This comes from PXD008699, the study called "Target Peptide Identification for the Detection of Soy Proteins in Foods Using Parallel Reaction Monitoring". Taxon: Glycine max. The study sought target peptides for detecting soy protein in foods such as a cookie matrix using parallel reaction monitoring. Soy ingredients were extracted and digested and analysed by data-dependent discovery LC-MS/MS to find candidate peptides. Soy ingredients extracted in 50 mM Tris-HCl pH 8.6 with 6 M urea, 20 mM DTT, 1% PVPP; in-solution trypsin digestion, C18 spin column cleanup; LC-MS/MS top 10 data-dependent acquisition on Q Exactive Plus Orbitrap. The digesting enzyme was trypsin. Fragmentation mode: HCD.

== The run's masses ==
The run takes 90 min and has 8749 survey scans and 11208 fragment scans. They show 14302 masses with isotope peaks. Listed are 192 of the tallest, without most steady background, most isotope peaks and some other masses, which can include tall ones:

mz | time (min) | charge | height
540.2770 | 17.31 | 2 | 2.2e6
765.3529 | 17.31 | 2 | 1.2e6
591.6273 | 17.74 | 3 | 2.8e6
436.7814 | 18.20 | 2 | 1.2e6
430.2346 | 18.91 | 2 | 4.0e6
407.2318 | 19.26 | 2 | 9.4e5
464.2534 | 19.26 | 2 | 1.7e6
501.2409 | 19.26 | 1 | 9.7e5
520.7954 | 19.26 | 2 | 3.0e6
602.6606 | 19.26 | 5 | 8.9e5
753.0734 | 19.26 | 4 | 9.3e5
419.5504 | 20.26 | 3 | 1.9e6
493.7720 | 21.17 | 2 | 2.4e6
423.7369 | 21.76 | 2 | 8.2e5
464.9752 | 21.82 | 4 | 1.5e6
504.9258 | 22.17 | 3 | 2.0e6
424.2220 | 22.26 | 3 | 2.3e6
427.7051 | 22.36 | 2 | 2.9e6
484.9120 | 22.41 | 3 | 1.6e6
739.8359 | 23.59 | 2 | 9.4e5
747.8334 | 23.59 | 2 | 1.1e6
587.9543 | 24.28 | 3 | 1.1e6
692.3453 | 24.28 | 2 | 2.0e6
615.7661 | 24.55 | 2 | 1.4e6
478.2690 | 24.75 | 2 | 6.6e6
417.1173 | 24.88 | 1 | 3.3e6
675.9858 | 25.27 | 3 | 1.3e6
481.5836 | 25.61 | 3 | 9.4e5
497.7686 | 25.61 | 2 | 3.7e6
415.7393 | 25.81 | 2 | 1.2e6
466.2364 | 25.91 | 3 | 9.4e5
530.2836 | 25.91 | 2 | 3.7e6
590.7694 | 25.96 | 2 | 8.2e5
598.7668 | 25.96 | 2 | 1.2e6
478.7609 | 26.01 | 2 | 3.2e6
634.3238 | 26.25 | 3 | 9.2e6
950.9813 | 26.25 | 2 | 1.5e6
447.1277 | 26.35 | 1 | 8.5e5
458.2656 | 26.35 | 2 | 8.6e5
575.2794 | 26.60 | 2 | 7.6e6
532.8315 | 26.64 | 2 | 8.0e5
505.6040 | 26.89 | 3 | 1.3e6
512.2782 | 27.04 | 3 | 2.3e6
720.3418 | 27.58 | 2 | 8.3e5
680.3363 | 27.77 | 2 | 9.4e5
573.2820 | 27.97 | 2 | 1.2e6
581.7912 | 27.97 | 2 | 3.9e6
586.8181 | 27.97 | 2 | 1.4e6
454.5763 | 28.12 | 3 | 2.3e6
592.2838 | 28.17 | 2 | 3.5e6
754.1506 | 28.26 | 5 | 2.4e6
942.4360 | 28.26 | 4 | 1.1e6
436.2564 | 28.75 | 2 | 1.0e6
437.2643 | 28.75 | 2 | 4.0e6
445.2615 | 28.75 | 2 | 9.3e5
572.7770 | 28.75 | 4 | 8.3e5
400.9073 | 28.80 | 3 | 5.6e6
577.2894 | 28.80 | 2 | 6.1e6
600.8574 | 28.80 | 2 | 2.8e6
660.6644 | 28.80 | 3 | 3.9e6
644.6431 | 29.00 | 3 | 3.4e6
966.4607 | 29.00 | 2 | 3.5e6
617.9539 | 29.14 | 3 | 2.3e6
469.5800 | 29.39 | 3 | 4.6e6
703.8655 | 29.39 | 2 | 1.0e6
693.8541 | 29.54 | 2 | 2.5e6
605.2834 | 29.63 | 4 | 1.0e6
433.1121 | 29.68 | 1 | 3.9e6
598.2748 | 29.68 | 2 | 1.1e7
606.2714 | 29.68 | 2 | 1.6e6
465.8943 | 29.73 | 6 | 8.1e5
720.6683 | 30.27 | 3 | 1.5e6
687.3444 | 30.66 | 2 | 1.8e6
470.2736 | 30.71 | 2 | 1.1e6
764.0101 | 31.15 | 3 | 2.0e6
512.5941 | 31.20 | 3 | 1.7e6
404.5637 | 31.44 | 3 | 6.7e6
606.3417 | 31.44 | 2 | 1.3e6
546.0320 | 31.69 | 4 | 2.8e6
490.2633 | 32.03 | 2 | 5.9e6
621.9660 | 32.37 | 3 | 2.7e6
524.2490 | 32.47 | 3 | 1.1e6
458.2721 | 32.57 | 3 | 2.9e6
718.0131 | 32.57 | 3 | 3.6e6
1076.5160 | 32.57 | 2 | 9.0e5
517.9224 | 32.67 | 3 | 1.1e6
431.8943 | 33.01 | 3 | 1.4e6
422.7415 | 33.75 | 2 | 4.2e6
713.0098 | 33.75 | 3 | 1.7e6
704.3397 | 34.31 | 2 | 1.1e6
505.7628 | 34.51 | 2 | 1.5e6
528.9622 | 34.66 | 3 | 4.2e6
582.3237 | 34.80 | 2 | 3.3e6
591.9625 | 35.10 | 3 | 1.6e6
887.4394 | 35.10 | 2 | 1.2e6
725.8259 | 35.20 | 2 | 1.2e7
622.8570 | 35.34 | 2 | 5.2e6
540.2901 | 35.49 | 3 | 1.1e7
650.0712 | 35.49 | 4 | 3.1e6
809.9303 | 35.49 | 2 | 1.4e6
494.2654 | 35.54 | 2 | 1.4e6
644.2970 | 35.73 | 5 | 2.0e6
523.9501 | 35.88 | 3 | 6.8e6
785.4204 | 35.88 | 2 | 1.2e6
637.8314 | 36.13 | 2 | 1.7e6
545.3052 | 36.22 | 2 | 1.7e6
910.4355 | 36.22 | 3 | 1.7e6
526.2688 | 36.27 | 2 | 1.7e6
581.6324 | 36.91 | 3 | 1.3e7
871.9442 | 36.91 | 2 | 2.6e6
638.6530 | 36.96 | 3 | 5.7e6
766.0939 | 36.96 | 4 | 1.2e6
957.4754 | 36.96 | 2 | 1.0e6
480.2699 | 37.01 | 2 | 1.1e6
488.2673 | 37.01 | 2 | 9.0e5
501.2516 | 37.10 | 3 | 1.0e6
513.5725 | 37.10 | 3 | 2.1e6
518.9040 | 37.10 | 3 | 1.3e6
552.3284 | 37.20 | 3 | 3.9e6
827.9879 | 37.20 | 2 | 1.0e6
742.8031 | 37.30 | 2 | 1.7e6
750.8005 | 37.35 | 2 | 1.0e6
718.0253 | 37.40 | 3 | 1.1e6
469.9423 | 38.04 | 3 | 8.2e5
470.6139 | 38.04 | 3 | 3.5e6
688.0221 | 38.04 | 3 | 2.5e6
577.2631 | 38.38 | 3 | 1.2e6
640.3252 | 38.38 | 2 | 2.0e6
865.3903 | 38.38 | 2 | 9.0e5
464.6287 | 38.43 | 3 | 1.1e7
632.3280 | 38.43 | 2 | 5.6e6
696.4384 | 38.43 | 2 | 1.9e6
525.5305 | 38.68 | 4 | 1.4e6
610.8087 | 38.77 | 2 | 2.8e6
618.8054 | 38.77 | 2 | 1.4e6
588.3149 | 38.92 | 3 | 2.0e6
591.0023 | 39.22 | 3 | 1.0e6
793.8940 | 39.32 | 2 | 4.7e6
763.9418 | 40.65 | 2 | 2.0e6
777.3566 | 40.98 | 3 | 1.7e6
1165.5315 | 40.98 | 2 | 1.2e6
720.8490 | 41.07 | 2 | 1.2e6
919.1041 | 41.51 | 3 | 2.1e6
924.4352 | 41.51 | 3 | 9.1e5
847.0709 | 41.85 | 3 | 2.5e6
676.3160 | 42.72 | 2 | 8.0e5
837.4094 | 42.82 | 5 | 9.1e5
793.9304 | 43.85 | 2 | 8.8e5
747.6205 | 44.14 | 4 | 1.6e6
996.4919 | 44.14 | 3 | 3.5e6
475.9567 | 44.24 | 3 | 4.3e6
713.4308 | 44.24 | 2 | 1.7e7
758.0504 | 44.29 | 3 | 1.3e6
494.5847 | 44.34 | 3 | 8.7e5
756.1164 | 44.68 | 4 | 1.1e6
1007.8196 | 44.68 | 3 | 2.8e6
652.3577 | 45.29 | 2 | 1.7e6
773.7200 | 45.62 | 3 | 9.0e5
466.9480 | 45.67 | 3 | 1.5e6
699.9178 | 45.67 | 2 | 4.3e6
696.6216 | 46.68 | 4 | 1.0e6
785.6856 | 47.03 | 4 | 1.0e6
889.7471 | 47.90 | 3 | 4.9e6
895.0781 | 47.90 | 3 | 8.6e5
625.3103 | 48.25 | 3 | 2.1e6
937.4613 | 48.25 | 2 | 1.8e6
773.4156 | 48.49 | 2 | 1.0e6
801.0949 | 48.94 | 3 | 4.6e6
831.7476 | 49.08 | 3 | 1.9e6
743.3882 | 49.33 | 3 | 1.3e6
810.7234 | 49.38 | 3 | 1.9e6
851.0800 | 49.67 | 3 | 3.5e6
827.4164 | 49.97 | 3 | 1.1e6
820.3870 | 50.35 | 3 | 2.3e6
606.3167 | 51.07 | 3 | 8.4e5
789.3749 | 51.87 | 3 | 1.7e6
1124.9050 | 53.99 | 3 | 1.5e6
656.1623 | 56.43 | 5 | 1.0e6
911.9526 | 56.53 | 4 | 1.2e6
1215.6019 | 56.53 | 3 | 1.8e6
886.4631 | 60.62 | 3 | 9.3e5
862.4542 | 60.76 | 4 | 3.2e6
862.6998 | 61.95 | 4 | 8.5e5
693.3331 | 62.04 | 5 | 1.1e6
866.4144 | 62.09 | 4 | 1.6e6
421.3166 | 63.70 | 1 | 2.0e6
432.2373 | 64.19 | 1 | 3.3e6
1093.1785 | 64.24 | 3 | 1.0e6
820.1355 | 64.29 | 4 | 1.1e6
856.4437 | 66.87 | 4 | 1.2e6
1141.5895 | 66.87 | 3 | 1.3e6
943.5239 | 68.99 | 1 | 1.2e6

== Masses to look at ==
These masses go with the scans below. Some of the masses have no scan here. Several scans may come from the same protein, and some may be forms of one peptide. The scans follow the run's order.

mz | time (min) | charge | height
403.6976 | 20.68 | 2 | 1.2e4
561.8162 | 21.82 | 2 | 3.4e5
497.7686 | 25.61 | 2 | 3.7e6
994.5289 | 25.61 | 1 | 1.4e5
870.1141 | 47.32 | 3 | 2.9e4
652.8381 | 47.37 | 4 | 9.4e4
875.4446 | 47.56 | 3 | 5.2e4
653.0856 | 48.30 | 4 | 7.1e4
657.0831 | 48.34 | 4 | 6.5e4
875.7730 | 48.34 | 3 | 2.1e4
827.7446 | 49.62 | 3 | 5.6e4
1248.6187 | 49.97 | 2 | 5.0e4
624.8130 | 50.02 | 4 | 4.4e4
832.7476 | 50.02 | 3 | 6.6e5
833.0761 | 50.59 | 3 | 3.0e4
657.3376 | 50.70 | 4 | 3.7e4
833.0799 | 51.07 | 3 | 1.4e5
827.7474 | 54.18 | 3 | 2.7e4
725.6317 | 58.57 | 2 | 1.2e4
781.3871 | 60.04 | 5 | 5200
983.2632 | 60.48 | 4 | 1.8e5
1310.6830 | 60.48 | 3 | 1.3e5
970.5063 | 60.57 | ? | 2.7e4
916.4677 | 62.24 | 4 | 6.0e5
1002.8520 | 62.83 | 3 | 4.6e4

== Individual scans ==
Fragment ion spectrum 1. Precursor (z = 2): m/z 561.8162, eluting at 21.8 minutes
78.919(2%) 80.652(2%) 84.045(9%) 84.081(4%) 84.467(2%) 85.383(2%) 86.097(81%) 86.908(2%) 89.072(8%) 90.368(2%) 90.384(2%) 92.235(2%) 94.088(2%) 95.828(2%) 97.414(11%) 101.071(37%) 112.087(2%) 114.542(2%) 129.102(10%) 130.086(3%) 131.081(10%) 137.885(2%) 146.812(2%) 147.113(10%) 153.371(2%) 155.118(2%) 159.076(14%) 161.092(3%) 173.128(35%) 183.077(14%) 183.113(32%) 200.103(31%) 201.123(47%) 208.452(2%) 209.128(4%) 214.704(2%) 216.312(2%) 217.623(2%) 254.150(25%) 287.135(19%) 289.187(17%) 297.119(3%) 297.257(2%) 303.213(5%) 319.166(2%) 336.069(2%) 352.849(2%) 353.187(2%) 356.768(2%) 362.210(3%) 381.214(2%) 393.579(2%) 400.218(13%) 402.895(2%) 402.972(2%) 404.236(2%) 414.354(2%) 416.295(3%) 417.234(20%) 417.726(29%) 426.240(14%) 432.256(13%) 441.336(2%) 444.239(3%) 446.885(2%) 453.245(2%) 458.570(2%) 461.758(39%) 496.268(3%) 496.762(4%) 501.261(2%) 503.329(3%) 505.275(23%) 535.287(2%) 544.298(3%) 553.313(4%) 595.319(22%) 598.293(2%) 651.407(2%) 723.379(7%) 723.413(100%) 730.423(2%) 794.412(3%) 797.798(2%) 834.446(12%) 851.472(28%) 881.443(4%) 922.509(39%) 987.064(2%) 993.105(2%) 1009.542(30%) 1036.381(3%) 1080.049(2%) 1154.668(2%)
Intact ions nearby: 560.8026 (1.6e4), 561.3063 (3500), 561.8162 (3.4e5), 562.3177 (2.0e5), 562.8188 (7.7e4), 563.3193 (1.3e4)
Assigned peaks: 84.045 [imm(Q-NH3)] | 84.081 [imm(K-NH3)] | 86.097 [imm(L/I)] | 101.071 [imm(Q)] | 112.087 [imm(R-NH3)] | 129.102 [y(1)-H2O] | 130.086 [y(1)-NH3] | 131.081 [int. SA-CO] | 147.113 [y(1)] | 159.076 [int. SA] | 173.128 [a(2)] | 183.113 [b(2)-H2O] | 200.103 [int. AQ] | 201.123 [b(2)] | 254.150 [b(3)-H2O] | 287.135 [int. SAQ] | 303.213 [y(2)] | 362.210 [y(6)^2] | 400.218 [b(4)] | 416.295 [y(3)] | 417.234 [y(7)-H2O^2] | 417.726 [y(7)-NH3^2] | 426.240 [y(7)^2] | 453.245 [y(8)-NH3^2] | 461.758 [y(8)^2] | 496.268 [y(9)-H2O^2] | 496.762 [y(9)-NH3^2] | 503.329 [y(4)] | 505.275 [y(9)^2] | 723.413 [y(6)] | 834.446 [y(7)-NH3] | 851.472 [y(7)] | 922.509 [y(8)] | 1009.542 [y(9)]
Best match: LSAQYGSLRK
Confidence: 99%
From: Glycinin G2 (GY2, P04405)

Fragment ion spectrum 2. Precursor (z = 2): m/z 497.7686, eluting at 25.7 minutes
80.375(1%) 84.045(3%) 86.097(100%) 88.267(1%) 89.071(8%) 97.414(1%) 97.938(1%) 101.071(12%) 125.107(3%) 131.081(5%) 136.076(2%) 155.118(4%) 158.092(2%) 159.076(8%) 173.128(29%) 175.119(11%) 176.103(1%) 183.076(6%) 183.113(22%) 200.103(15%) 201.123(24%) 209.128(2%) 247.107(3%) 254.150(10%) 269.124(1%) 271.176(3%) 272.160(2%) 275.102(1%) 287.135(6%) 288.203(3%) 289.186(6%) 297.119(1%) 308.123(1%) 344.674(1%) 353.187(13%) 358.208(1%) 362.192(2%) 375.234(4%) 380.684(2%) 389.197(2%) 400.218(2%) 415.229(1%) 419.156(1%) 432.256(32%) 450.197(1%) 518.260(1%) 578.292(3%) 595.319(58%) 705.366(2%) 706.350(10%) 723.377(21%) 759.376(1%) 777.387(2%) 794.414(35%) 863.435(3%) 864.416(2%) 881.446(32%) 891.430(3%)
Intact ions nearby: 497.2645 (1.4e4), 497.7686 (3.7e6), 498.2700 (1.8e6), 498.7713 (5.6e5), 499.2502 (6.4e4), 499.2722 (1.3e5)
Against scan 1, this peptide measures about 128.10 Da lighter. Shared peaks include scan 1's b(2) and b(4). Moved by the same mass: that scan's y(2) to 175.119 (y(1) here), y(3) to 288.203 (y(2) here), y(4) to 375.234 (y(3) here), y(6) to 595.319 (y(5) here), y(7) to 723.377 (y(6) here).
Assigned peaks: 84.045 [imm(Q-NH3)] | 86.097 [imm(L/I)] | 101.071 [imm(Q)] | 131.081 [int. SA-CO] | 136.076 [imm(Y)] | 158.092 [y(1)-NH3] | 159.076 [int. SA] | 173.128 [a(2)] | 175.119 [y(1)] | 183.113 [b(2)-H2O] | 200.103 [int. AQ] | 201.123 [b(2)] | 254.150 [b(3)-H2O] | 269.124 [int. SAQ-H2O] | 271.176 [y(2)-NH3] | 272.160 [b(3)] | 287.135 [int. SAQ] | 288.203 [y(2)] | 308.123 [int. YGS] | 353.187 [y(6)-H2O^2] | 358.208 [y(3)-NH3] | 362.192 [y(6)^2] | 375.234 [y(3)] | 389.197 [y(7)-NH3^2] | 400.218 [b(4)] | 415.229 [y(4)-NH3] | 432.256 [y(4)] | 450.197 [int. SAQY] | 578.292 [y(5)-NH3] | 595.319 [y(5)] | 705.366 [y(6)-H2O] | 706.350 [y(6)-NH3] | 723.377 [y(6)] | 777.387 [y(7)-NH3] | 794.414 [y(7)] | 863.435 [y(8)-H2O] | 864.416 [y(8)-NH3] | 881.446 [y(8)]
Best match: LSAQYGSLR
Confidence: 99%
From: Glycinin G2 (GY2, P04405)

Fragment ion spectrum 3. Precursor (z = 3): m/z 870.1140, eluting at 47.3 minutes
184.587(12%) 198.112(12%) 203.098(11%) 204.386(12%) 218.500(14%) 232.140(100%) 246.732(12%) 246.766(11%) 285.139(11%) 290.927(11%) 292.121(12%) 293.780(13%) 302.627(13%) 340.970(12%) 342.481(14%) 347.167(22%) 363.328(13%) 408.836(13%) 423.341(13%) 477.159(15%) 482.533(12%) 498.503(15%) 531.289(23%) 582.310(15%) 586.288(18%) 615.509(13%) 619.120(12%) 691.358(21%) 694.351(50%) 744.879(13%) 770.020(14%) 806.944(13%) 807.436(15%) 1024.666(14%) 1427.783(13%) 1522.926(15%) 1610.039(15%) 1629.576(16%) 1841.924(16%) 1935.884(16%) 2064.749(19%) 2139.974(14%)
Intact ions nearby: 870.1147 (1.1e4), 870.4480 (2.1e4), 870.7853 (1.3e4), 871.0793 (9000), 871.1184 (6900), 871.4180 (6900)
Assigned peaks: 232.140 [y(2)] | 347.167 [y(3)] | 531.289 [y(5)] | 586.288 [b(10)-H2O^2] | 691.358 [b(6)] | 694.351 [y(6)] | 807.436 [y(7)]
Best match: KNAMFVPHYTLNANSIIYALN[Deamidated]GR
Confidence: 90%
From: Glycinin G2 (GY2, P04405)

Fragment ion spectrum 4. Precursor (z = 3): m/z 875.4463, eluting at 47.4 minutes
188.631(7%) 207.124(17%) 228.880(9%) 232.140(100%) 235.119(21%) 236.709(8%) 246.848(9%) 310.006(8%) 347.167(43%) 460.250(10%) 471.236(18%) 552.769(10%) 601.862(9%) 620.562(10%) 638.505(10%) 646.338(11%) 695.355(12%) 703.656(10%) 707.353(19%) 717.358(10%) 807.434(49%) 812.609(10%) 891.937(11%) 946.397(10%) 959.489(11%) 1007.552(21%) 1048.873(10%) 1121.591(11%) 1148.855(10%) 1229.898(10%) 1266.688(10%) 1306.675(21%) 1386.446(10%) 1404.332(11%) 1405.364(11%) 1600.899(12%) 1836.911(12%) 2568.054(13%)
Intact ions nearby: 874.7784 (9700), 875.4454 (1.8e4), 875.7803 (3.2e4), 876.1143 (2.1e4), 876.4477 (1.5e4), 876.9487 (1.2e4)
Compared with scan 3, the neutral mass is about 16.00 Da heavier. The peaks in common include scan 3's y(2), y(3) and y(7). Shifted by that mass: scan 3's b(6) to 707.353.
Assigned peaks: 207.124 [int. PH-CO] | 232.140 [y(2)] | 235.119 [int. PH] | 347.167 [y(3)] | 460.250 [y(4)] | 471.236 [b(8)^2] | 552.769 [b(9)^2] | 707.353 [b(6)] | 807.434 [y(7)] | 959.489 [y(17)^2] | 1007.552 [y(9)] | 1121.591 [y(10)] | 1306.675 [y(12)]
Best match: KNAM[Oxidation]FVPHYTLNANSIIYALN[Deamidated]GR
Confidence: 90%
From: Glycinin G2 (GY2, P04405)

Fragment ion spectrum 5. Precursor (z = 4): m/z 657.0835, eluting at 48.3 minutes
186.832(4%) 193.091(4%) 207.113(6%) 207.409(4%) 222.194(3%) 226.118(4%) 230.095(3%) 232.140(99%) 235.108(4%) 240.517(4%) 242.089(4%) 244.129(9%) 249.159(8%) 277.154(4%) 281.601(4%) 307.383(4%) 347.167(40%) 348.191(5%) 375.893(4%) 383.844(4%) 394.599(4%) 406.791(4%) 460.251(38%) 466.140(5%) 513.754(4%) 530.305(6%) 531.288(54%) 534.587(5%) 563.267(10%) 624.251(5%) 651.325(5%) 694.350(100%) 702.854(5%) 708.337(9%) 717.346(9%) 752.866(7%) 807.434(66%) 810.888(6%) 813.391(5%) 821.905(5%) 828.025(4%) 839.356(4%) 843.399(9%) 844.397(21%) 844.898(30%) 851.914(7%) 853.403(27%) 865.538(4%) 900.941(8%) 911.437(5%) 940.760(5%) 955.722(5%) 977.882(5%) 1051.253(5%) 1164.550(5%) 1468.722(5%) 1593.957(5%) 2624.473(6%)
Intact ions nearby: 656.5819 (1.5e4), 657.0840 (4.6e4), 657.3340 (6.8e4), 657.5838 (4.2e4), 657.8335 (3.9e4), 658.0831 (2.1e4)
Relative to scan 4, this peptide measures about 0.99 Da heavier. Shared peaks include scan 4's y(2), y(3), y(4) and y(7). Shifted by that mass: that scan's b(6) to 708.337.
Assigned peaks: 207.113 [int. YA-CO] | 226.118 [b(2)-H2O] | 232.140 [y(2)] | 235.108 [int. YA] | 244.129 [b(2)] | 249.159 [int. IY-CO] | 277.154 [int. IY] | 347.167 [y(3)] | 348.191 [int. IYA] | 460.251 [y(4)] | 531.288 [y(5)] | 651.325 [b(11)-H2O^2] | 694.350 [y(6)] | 708.337 [b(6)] | 717.346 [b(12)^2] | 752.866 [b(13)^2] | 807.434 [y(7)] | 844.397 [b(15)-H2O^2] | 844.898 [b(15)-H2O^2 M+1] | 853.403 [b(15)^2] | 900.941 [b(16)-H2O^2]
Best match: KN[Deamidated]AM[Oxidation]FVPHYTLNANSIIYALN[Deamidated]GR
Confidence: 95%
From: Glycinin G2 (GY2, P04405)

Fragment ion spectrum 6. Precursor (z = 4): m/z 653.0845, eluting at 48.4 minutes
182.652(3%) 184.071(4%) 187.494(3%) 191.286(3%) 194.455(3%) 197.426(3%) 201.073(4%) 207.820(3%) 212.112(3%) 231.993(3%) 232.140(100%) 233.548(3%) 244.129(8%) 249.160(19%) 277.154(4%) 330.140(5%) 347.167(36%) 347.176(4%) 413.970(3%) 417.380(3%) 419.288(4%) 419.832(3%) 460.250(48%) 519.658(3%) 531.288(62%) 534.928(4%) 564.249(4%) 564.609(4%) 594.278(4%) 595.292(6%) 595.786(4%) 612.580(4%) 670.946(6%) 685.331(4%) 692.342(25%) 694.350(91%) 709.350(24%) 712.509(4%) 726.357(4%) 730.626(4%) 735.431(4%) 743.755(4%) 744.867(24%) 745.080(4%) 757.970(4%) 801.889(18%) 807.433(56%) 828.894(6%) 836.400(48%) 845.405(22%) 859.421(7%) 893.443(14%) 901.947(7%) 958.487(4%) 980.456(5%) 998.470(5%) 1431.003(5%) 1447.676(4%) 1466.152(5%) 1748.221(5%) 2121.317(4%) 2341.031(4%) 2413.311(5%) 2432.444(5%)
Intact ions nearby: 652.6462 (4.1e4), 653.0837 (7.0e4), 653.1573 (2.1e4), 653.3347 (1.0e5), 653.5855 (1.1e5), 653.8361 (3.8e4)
Relative to scan 3, this peptide measures about 0.99 Da heavier. Shared peaks include that scan's y(2), y(3), y(5), y(6) and y(7). Moved by the same mass: scan 3's b(6) to 692.342.
Assigned peaks: 232.140 [y(2)] | 244.129 [b(2)] | 249.160 [int. IY-CO] | 277.154 [int. IY] | 330.140 [y(3)-NH3] | 347.167 [y(3)] | 460.250 [y(4)] | 531.288 [y(5)] | 534.928 [b(14)^3] | 595.786 [b(10)^2] | 692.342 [b(6)] | 694.350 [y(6)] | 709.350 [b(12)^2] | 726.357 [int. PHYTLN] | 744.867 [b(13)^2] | 801.889 [b(14)^2] | 807.433 [y(7)] | 836.400 [b(15)-H2O^2] | 845.405 [b(15)^2] | 901.947 [b(16)^2] | 958.487 [b(17)^2]
Best match: KN[Deamidated]AMFVPHYTLNANSIIYALN[Deamidated]GR
Confidence: 98%
From: Glycinin G2 (GY2, P04405)

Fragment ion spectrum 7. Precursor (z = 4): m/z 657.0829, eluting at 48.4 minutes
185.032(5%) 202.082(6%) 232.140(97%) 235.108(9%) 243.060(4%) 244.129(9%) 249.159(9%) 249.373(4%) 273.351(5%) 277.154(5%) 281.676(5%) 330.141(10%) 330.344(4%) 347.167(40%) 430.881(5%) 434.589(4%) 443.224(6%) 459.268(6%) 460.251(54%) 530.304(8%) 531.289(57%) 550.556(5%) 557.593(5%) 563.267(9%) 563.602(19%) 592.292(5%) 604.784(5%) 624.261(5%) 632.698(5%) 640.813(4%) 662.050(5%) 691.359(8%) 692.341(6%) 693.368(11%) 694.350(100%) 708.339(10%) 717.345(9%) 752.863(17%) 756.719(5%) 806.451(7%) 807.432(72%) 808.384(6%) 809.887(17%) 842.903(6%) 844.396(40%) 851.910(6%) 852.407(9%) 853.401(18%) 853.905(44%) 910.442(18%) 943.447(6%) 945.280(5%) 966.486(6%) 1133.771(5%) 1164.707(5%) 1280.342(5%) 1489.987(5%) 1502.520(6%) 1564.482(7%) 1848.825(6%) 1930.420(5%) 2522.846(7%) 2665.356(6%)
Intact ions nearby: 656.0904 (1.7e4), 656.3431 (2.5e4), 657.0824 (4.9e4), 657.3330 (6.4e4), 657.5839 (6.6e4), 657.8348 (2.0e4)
The same precursor as scan 5 and at about the same time. The peaks in common include that scan's b(13)^2, b(15)^2, y(2), y(3), y(4), y(5), y(6) and y(7).
Assigned peaks: 202.082 [int. NS] | 232.140 [y(2)] | 235.108 [int. YA] | 244.129 [b(2)] | 249.159 [int. IY-CO] | 277.154 [int. IY] | 330.141 [y(3)-NH3] | 347.167 [y(3)] | 443.224 [y(4)-NH3] | 460.251 [y(4)] | 531.289 [y(5)] | 694.350 [y(6)] | 708.339 [b(6)] | 717.345 [b(12)^2] | 752.863 [b(13)^2] | 807.432 [y(7)] | 809.887 [b(14)^2] | 844.396 [b(15)-H2O^2] | 853.401 [b(15)^2] | 966.486 [b(17)^2]
Best match: KN[Deamidated]AM[Oxidation]FVPHYTLNANSIIYALN[Deamidated]GR
Confidence: 95%
From: Glycinin G2 (GY2, P04405)

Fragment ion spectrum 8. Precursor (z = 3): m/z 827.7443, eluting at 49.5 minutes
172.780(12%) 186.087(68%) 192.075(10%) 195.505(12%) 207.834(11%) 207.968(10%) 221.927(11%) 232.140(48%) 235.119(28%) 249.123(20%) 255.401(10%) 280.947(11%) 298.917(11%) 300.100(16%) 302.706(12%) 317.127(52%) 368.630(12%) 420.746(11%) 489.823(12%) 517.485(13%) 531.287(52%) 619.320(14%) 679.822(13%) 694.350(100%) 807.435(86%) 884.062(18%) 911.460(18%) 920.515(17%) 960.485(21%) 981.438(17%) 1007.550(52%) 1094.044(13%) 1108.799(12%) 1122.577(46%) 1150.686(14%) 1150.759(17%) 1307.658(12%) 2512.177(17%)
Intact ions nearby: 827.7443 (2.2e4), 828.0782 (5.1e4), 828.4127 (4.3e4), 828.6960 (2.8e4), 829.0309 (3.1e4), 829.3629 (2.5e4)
Against scan 3, the neutral mass is about 127.11 Da lighter. Recurring here: scan 3's y(2), y(5), y(6) and y(7).
Assigned peaks: 186.087 [b(2)] | 232.140 [y(2)] | 235.119 [int. PH] | 300.100 [b(3)-NH3] | 317.127 [b(3)] | 531.287 [y(5)] | 694.350 [y(6)] | 807.435 [y(7)] | 911.460 [y(16)^2] | 920.515 [y(8)] | 1007.550 [y(9)] | 1122.577 [y(10)] | 1307.658 [y(12)]
Best match: NAMFVPHYTLNAN[Deamidated]SIIYALN[Deamidated]GR
Confidence: 98%
From: Glycinin G2 (GY2, P04405)

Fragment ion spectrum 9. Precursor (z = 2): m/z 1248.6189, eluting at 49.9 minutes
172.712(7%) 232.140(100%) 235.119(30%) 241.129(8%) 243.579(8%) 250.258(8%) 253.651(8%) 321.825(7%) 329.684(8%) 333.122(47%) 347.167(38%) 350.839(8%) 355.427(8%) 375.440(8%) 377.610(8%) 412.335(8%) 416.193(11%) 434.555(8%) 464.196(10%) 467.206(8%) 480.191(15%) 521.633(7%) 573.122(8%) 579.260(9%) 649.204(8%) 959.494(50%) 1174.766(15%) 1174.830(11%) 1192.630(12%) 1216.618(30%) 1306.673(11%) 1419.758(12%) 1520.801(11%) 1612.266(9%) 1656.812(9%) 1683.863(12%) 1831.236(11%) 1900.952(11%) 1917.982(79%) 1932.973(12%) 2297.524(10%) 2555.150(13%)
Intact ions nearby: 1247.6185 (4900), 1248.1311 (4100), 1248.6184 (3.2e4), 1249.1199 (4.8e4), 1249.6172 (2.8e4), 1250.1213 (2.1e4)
Relative to scan 4, the neutral mass is about 128.09 Da lighter. Recurring here: scan 4's y(2), y(3), y(12) and y(17)^2. Shifted by that mass: that scan's b(6) to 579.260 (b(5) here).
Assigned peaks: 232.140 [y(2)] | 235.119 [int. PH] | 333.122 [b(3)] | 347.167 [y(3)] | 416.193 [b(4)-CH4SO] | 480.191 [b(4)] | 579.260 [b(5)] | 959.494 [y(17)^2] | 1192.630 [y(11)] | 1216.618 [prec-CH4SO^2] | 1306.673 [y(12)] | 1419.758 [y(13)] | 1520.801 [y(14)] | 1683.863 [y(15)] | 1900.952 [y(17)-NH3] | 1917.982 [y(17)]
Best match: NAM[Oxidation]FVPHYTLNANSIIYALN[Deamidated]GR
Confidence: 90%
From: Glycinin G2 (GY2, P04405)

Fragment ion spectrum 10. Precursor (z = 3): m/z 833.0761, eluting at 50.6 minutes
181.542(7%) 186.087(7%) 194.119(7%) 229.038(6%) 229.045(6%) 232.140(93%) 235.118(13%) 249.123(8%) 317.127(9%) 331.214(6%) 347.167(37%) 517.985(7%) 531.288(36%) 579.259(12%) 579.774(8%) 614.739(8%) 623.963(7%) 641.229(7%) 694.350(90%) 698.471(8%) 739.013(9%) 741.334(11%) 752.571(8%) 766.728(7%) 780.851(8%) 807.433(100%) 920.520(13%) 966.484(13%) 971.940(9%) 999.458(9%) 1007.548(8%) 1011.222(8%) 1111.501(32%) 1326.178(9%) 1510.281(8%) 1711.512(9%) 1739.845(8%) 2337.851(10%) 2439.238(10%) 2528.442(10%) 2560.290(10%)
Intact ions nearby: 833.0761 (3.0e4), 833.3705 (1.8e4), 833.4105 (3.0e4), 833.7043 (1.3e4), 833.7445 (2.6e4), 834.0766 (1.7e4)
Relative to scan 9, the neutral mass is about 0.98 Da heavier. The peaks in common include scan 9's b(5), y(2) and y(3).
Assigned peaks: 186.087 [b(2)] | 232.140 [y(2)] | 235.118 [int. PH] | 347.167 [y(3)] | 531.288 [y(5)] | 579.259 [b(5)] | 694.350 [y(6)] | 807.433 [y(7)] | 920.520 [y(8)] | 1007.548 [y(9)]
Best match: NAM[Oxidation]FVPHYTLN[Deamidated]ANSIIYALN[Deamidated]GR
Confidence: 60%
Could also be: NAM[Oxidation]FVPHYTLNAN[Deamidated]SIIYALN[Deamidated]GR [25%]
From: Glycinin G2 (GY2, P04405)

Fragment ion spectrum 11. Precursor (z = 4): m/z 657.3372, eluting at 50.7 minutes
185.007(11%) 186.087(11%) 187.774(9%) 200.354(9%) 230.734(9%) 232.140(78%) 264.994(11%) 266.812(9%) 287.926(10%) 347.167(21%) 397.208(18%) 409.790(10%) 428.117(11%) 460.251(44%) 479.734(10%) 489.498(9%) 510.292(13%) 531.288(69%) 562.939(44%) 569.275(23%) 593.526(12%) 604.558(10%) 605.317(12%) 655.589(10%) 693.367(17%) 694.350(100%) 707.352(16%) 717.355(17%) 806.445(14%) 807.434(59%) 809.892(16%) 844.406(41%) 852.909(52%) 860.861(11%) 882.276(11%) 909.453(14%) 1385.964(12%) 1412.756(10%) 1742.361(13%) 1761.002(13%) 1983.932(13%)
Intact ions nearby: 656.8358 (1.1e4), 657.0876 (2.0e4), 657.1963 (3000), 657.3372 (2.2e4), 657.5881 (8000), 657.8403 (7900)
Assigned peaks: 186.087 [int. NA] | 232.140 [y(2)] | 347.167 [y(3)] | 460.251 [y(4)] | 531.288 [y(5)] | 694.350 [y(6)] | 707.352 [b(6)] | 807.434 [y(7)] | 852.909 [b(15)^2] | 909.453 [b(16)^2]
Best match: KNAM[Oxidation]FVPHYTLNANSIIYALN[Deamidated]GR selected as M+2
Confidence: 70%
From: Glycinin G2 (GY2, P04405), if the peptide is right

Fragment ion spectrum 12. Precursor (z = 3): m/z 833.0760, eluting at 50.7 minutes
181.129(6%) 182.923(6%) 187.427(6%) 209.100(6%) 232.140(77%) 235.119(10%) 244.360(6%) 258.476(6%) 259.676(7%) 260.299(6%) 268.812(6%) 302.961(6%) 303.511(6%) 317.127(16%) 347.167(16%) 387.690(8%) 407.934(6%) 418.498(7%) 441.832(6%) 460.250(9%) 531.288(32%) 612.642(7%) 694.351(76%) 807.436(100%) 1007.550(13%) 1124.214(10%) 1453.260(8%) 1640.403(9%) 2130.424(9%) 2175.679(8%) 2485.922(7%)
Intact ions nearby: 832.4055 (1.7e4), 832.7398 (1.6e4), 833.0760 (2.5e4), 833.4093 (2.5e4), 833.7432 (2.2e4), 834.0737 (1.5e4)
Assigned peaks: 232.140 [y(2)] | 235.119 [int. PH] | 347.167 [y(3)] | 460.250 [y(4)] | 531.288 [y(5)] | 694.351 [y(6)] | 807.436 [y(7)] | 1007.550 [y(9)]
Best match: NAM[Oxidation]FVPHYTLN[Deamidated]ANSIIYALN[Deamidated]GR
Confidence: 30%
Could also be: N[Deamidated]AM[Oxidation]FVPHYTLNANSIIYALN[Deamidated]GR [30%]; NAM[Oxidation]FVPHYTLNAN[Deamidated]SIIYALN[Deamidated]GR [25%]
From: Glycinin G2 (GY2, P04405)

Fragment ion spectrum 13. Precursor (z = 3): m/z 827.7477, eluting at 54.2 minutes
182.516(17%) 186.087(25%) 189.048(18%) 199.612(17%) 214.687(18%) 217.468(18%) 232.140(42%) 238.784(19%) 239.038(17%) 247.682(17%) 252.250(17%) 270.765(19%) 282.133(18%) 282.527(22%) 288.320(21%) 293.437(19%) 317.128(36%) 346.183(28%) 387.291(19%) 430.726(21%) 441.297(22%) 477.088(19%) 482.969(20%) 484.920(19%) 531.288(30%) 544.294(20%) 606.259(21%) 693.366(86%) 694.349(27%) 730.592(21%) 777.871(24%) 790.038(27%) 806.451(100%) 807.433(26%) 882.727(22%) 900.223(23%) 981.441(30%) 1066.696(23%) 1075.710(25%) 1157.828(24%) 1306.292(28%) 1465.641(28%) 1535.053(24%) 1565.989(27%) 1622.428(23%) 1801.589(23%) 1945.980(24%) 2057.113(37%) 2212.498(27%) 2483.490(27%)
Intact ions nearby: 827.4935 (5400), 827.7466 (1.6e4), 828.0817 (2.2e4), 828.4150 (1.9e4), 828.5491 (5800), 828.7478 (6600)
Assigned peaks: 186.087 [b(2)] | 232.140 [y(2)] | 317.128 [b(3)] | 346.183 [y(3)] | 693.366 [y(6)] | 806.451 [y(7)]
Best match: NAMFVPHYTLN[Deamidated]ANSIIYALNGR selected as M+1
Confidence: 25%
Could also be: NAMFVPHYTLN[Deamidated]ANSIIYALN[Deamidated]GR [15%]; NAMFVPHYTLNAN[Deamidated]SIIYALNGR selected as M+1 [15%]; NAMFVPHYTLNAN[Deamidated]SIIYALN[Deamidated]GR [10%]
From: Glycinin G2 (GY2, P04405), if the peptide is right

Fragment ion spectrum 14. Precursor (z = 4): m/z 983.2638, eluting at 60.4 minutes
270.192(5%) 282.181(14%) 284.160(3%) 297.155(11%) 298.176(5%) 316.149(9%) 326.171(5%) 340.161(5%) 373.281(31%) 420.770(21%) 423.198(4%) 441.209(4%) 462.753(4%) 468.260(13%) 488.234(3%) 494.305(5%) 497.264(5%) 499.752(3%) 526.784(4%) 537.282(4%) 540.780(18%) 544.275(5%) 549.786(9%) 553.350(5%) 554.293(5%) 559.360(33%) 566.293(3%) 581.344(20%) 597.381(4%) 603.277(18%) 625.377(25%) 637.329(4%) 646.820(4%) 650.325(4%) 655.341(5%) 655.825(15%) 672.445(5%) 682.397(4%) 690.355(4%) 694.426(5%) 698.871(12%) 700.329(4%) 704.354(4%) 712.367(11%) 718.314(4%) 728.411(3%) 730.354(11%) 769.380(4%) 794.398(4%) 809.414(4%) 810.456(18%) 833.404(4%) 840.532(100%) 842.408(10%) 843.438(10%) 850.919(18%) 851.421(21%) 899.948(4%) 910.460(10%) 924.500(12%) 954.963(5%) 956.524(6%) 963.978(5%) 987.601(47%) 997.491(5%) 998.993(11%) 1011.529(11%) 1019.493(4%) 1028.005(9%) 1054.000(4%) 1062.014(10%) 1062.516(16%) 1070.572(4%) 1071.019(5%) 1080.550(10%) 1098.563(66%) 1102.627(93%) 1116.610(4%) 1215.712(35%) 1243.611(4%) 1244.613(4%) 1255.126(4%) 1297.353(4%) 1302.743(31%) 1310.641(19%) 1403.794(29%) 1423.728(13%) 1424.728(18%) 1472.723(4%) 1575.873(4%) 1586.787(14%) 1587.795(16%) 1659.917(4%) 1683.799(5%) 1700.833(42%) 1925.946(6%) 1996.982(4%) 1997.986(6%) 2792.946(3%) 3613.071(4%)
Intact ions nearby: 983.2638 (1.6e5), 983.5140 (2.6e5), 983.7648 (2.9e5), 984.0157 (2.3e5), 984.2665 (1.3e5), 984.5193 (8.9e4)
Assigned peaks: 270.192 [b(2)] | 282.181 [int. PAL] | 297.155 [int. PQA] | 316.149 [int. SLD] | 326.171 [int. PDI] | 340.161 [int. NPQ] | 373.281 [y(3)] | 420.770 [y(7)^2] | 441.209 [int. PQAGS] | 462.753 [b(8)^2] | 468.260 [int. PALW] | 494.305 [y(8)^2] | 497.264 [b(9)-H2O^2] | 540.780 [b(10)-H2O^2] | 549.786 [b(10)^2] | 554.293 [int. PQAGSI] | 559.360 [y(4)] | 581.344 [int. PALWL] | 597.381 [a(5)] | 603.277 [int. PDIYN] | 625.377 [b(5)] | 646.820 [b(12)-H2O^2] | 655.825 [b(12)^2] | 672.445 [y(5)] | 682.397 [b(6)] | 694.426 [int. PALWLL] | 700.329 [int. PDIYNP] | 712.367 [b(13)^2] | 810.456 [b(7)] | 840.532 [y(7)] | 842.408 [b(15)-NH3^2] | 850.919 [b(15)^2] | 851.421 [b(15)^2 M+1] | 924.500 [b(8)] | 954.963 [b(17)-NH3^2] | 987.601 [y(8)] | 998.993 [b(18)^2] | 1011.529 [b(9)] | 1062.014 [b(20)-H2O^2] | 1062.516 [b(20)-NH3^2] | 1070.572 [a(10)] | 1071.019 [b(20)^2] | 1080.550 [b(10)-H2O] | 1098.563 [b(10)] | 1102.627 [y(9)] | 1215.712 [y(10)] | 1255.126 [b(24)-H2O^2] | 1302.743 [y(11)] | 1310.641 [b(12)] | 1403.794 [y(12)] | 1423.728 [b(13)] | 1424.728 [b(13) M+1] | 1575.873 [y(14)] | 1586.787 [b(14)] | 1587.795 [b(14) M+1] | 1683.799 [b(15)-NH3] | 1700.833 [b(15)] | 1925.946 [b(17)] | 1996.982 [b(18)] | 1997.986 [b(18) M+1]
Best match: LRQNIGQNSSPDIYNPQAGSITTATSLDFPALWLLK
Confidence: 99%
From: Glycinin G2 (GY2, P04405)

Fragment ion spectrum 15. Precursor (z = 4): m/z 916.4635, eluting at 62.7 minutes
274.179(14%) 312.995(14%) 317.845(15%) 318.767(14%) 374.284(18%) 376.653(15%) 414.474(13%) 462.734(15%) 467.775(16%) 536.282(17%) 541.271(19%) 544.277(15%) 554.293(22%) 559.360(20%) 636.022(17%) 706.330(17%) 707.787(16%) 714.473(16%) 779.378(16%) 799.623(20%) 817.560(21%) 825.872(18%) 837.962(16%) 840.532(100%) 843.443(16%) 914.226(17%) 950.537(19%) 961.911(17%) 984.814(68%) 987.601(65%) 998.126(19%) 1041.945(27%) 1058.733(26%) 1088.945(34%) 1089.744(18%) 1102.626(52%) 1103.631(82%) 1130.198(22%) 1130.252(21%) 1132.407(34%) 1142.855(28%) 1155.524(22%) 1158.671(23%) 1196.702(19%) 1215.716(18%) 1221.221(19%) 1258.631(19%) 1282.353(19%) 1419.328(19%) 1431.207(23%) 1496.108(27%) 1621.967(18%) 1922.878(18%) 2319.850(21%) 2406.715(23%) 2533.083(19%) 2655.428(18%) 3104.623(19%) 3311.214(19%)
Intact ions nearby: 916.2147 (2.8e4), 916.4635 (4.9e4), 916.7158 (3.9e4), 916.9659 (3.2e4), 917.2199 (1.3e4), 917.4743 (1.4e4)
Assigned peaks: 541.271 [b(5)] | 554.293 [int. PQAGSI] | 559.360 [y(4)] | 840.532 [y(7)] | 987.601 [y(8)] | 1102.626 [y(9)] | 1103.631 [y(9) M+1] | 1155.524 [b(11)] | 1215.716 [y(10)]
Best match: QNIGQN[Deamidated]SSPDIYNPQAGSITTATSLDFPALWLLK selected as M+1
Confidence: 50%
Could also be: QNIGQNSSPDIYN[Deamidated]PQAGSITTATSLDFPALWLLK selected as M+1 [5%]
From: Glycinin G2 (GY2, P04405), if the peptide is right

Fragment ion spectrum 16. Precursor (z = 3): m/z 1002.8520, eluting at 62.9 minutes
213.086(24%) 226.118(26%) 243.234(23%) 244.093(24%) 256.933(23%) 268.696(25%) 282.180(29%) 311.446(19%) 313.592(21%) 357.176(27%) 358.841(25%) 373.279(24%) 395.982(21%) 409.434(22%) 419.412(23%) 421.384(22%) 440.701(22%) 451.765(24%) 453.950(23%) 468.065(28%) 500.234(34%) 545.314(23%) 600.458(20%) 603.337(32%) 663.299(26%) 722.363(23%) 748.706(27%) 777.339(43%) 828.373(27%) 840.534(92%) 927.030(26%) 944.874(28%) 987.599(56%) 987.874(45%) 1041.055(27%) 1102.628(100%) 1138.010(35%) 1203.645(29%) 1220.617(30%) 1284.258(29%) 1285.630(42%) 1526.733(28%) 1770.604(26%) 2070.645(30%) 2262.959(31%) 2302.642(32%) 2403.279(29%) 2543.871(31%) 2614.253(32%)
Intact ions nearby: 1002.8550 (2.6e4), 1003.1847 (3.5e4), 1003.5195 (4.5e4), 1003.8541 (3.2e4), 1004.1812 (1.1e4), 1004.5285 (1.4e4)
Compared with scan 14, the neutral mass is about 923.49 Da lighter. The peaks in common include scan 14's y(3), y(7), y(8) and y(9). Shifted by that mass: that scan's b(13) to 500.234 (b(5) here), b(14) to 663.299 (b(6) here), b(15) to 777.339 (b(7) here).
Assigned peaks: 282.180 [int. PAL] | 373.279 [y(3)] | 500.234 [b(5)] | 663.299 [b(6)] | 777.339 [b(7)] | 840.534 [y(7)] | 987.599 [y(8)] | 1102.628 [y(9)]
Best match: SSPDIYNPQAGSITTATSLDFPALWLLK
Confidence: 90%
From: Glycinin G2 (GY2, P04405)

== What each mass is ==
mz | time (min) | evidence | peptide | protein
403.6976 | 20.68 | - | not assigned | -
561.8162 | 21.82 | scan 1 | LSAQYGSLRK | GY2
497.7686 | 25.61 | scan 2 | LSAQYGSLR | GY2
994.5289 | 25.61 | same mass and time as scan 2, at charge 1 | LSAQYGSLR | GY2
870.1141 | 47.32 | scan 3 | KNAMFVPHYTLNANSIIYALN[Deamidated]GR | GY2
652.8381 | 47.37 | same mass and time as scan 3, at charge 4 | KNAMFVPHYTLNANSIIYALN[Deamidated]GR | GY2
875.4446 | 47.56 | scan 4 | KNAM[Oxidation]FVPHYTLNANSIIYALN[Deamidated]GR | GY2
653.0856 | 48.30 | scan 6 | KN[Deamidated]AMFVPHYTLNANSIIYALN[Deamidated]GR | GY2
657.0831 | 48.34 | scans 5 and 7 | KN[Deamidated]AM[Oxidation]FVPHYTLNANSIIYALN[Deamidated]GR | GY2
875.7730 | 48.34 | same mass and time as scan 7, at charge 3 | KN[Deamidated]AM[Oxidation]FVPHYTLNANSIIYALN[Deamidated]GR | GY2
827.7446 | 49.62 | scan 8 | NAMFVPHYTLNAN[Deamidated]SIIYALN[Deamidated]GR | GY2
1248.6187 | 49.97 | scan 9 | NAM[Oxidation]FVPHYTLNANSIIYALN[Deamidated]GR | GY2
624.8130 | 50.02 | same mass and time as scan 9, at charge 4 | NAM[Oxidation]FVPHYTLNANSIIYALN[Deamidated]GR | GY2
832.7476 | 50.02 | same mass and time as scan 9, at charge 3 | NAM[Oxidation]FVPHYTLNANSIIYALN[Deamidated]GR | GY2
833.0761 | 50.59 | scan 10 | NAM[Oxidation]FVPHYTLN[Deamidated]ANSIIYALN[Deamidated]GR (site uncertain) | GY2
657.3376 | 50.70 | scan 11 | KNAM[Oxidation]FVPHYTLNANSIIYALN[Deamidated]GR selected as M+2 (uncertain) | GY2, if the peptide is right
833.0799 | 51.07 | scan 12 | NAM[Oxidation]FVPHYTLN[Deamidated]ANSIIYALN[Deamidated]GR (site uncertain) | GY2
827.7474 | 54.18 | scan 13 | NAMFVPHYTLN[Deamidated]ANSIIYALNGR selected as M+1 (only a guess) | GY2, if the peptide is right
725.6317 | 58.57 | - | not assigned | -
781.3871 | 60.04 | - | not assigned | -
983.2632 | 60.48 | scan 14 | LRQNIGQNSSPDIYNPQAGSITTATSLDFPALWLLK | GY2
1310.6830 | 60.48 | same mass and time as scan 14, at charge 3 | LRQNIGQNSSPDIYNPQAGSITTATSLDFPALWLLK | GY2
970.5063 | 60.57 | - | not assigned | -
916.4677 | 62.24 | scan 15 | QNIGQN[Deamidated]SSPDIYNPQAGSITTATSLDFPALWLLK selected as M+1 (uncertain) | GY2, if the peptide is right
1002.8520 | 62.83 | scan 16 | SSPDIYNPQAGSITTATSLDFPALWLLK | GY2

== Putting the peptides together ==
- Scans 1, 2, 3, 4, 5, 6, 7, 8, 9, 10, 12, 14 and 16: 6 peptides of Glycinin G2 (GY2, P04405). These scans cover residues 311-378 of its 485 residues. Scans 11, 13 and 15 may belong here too.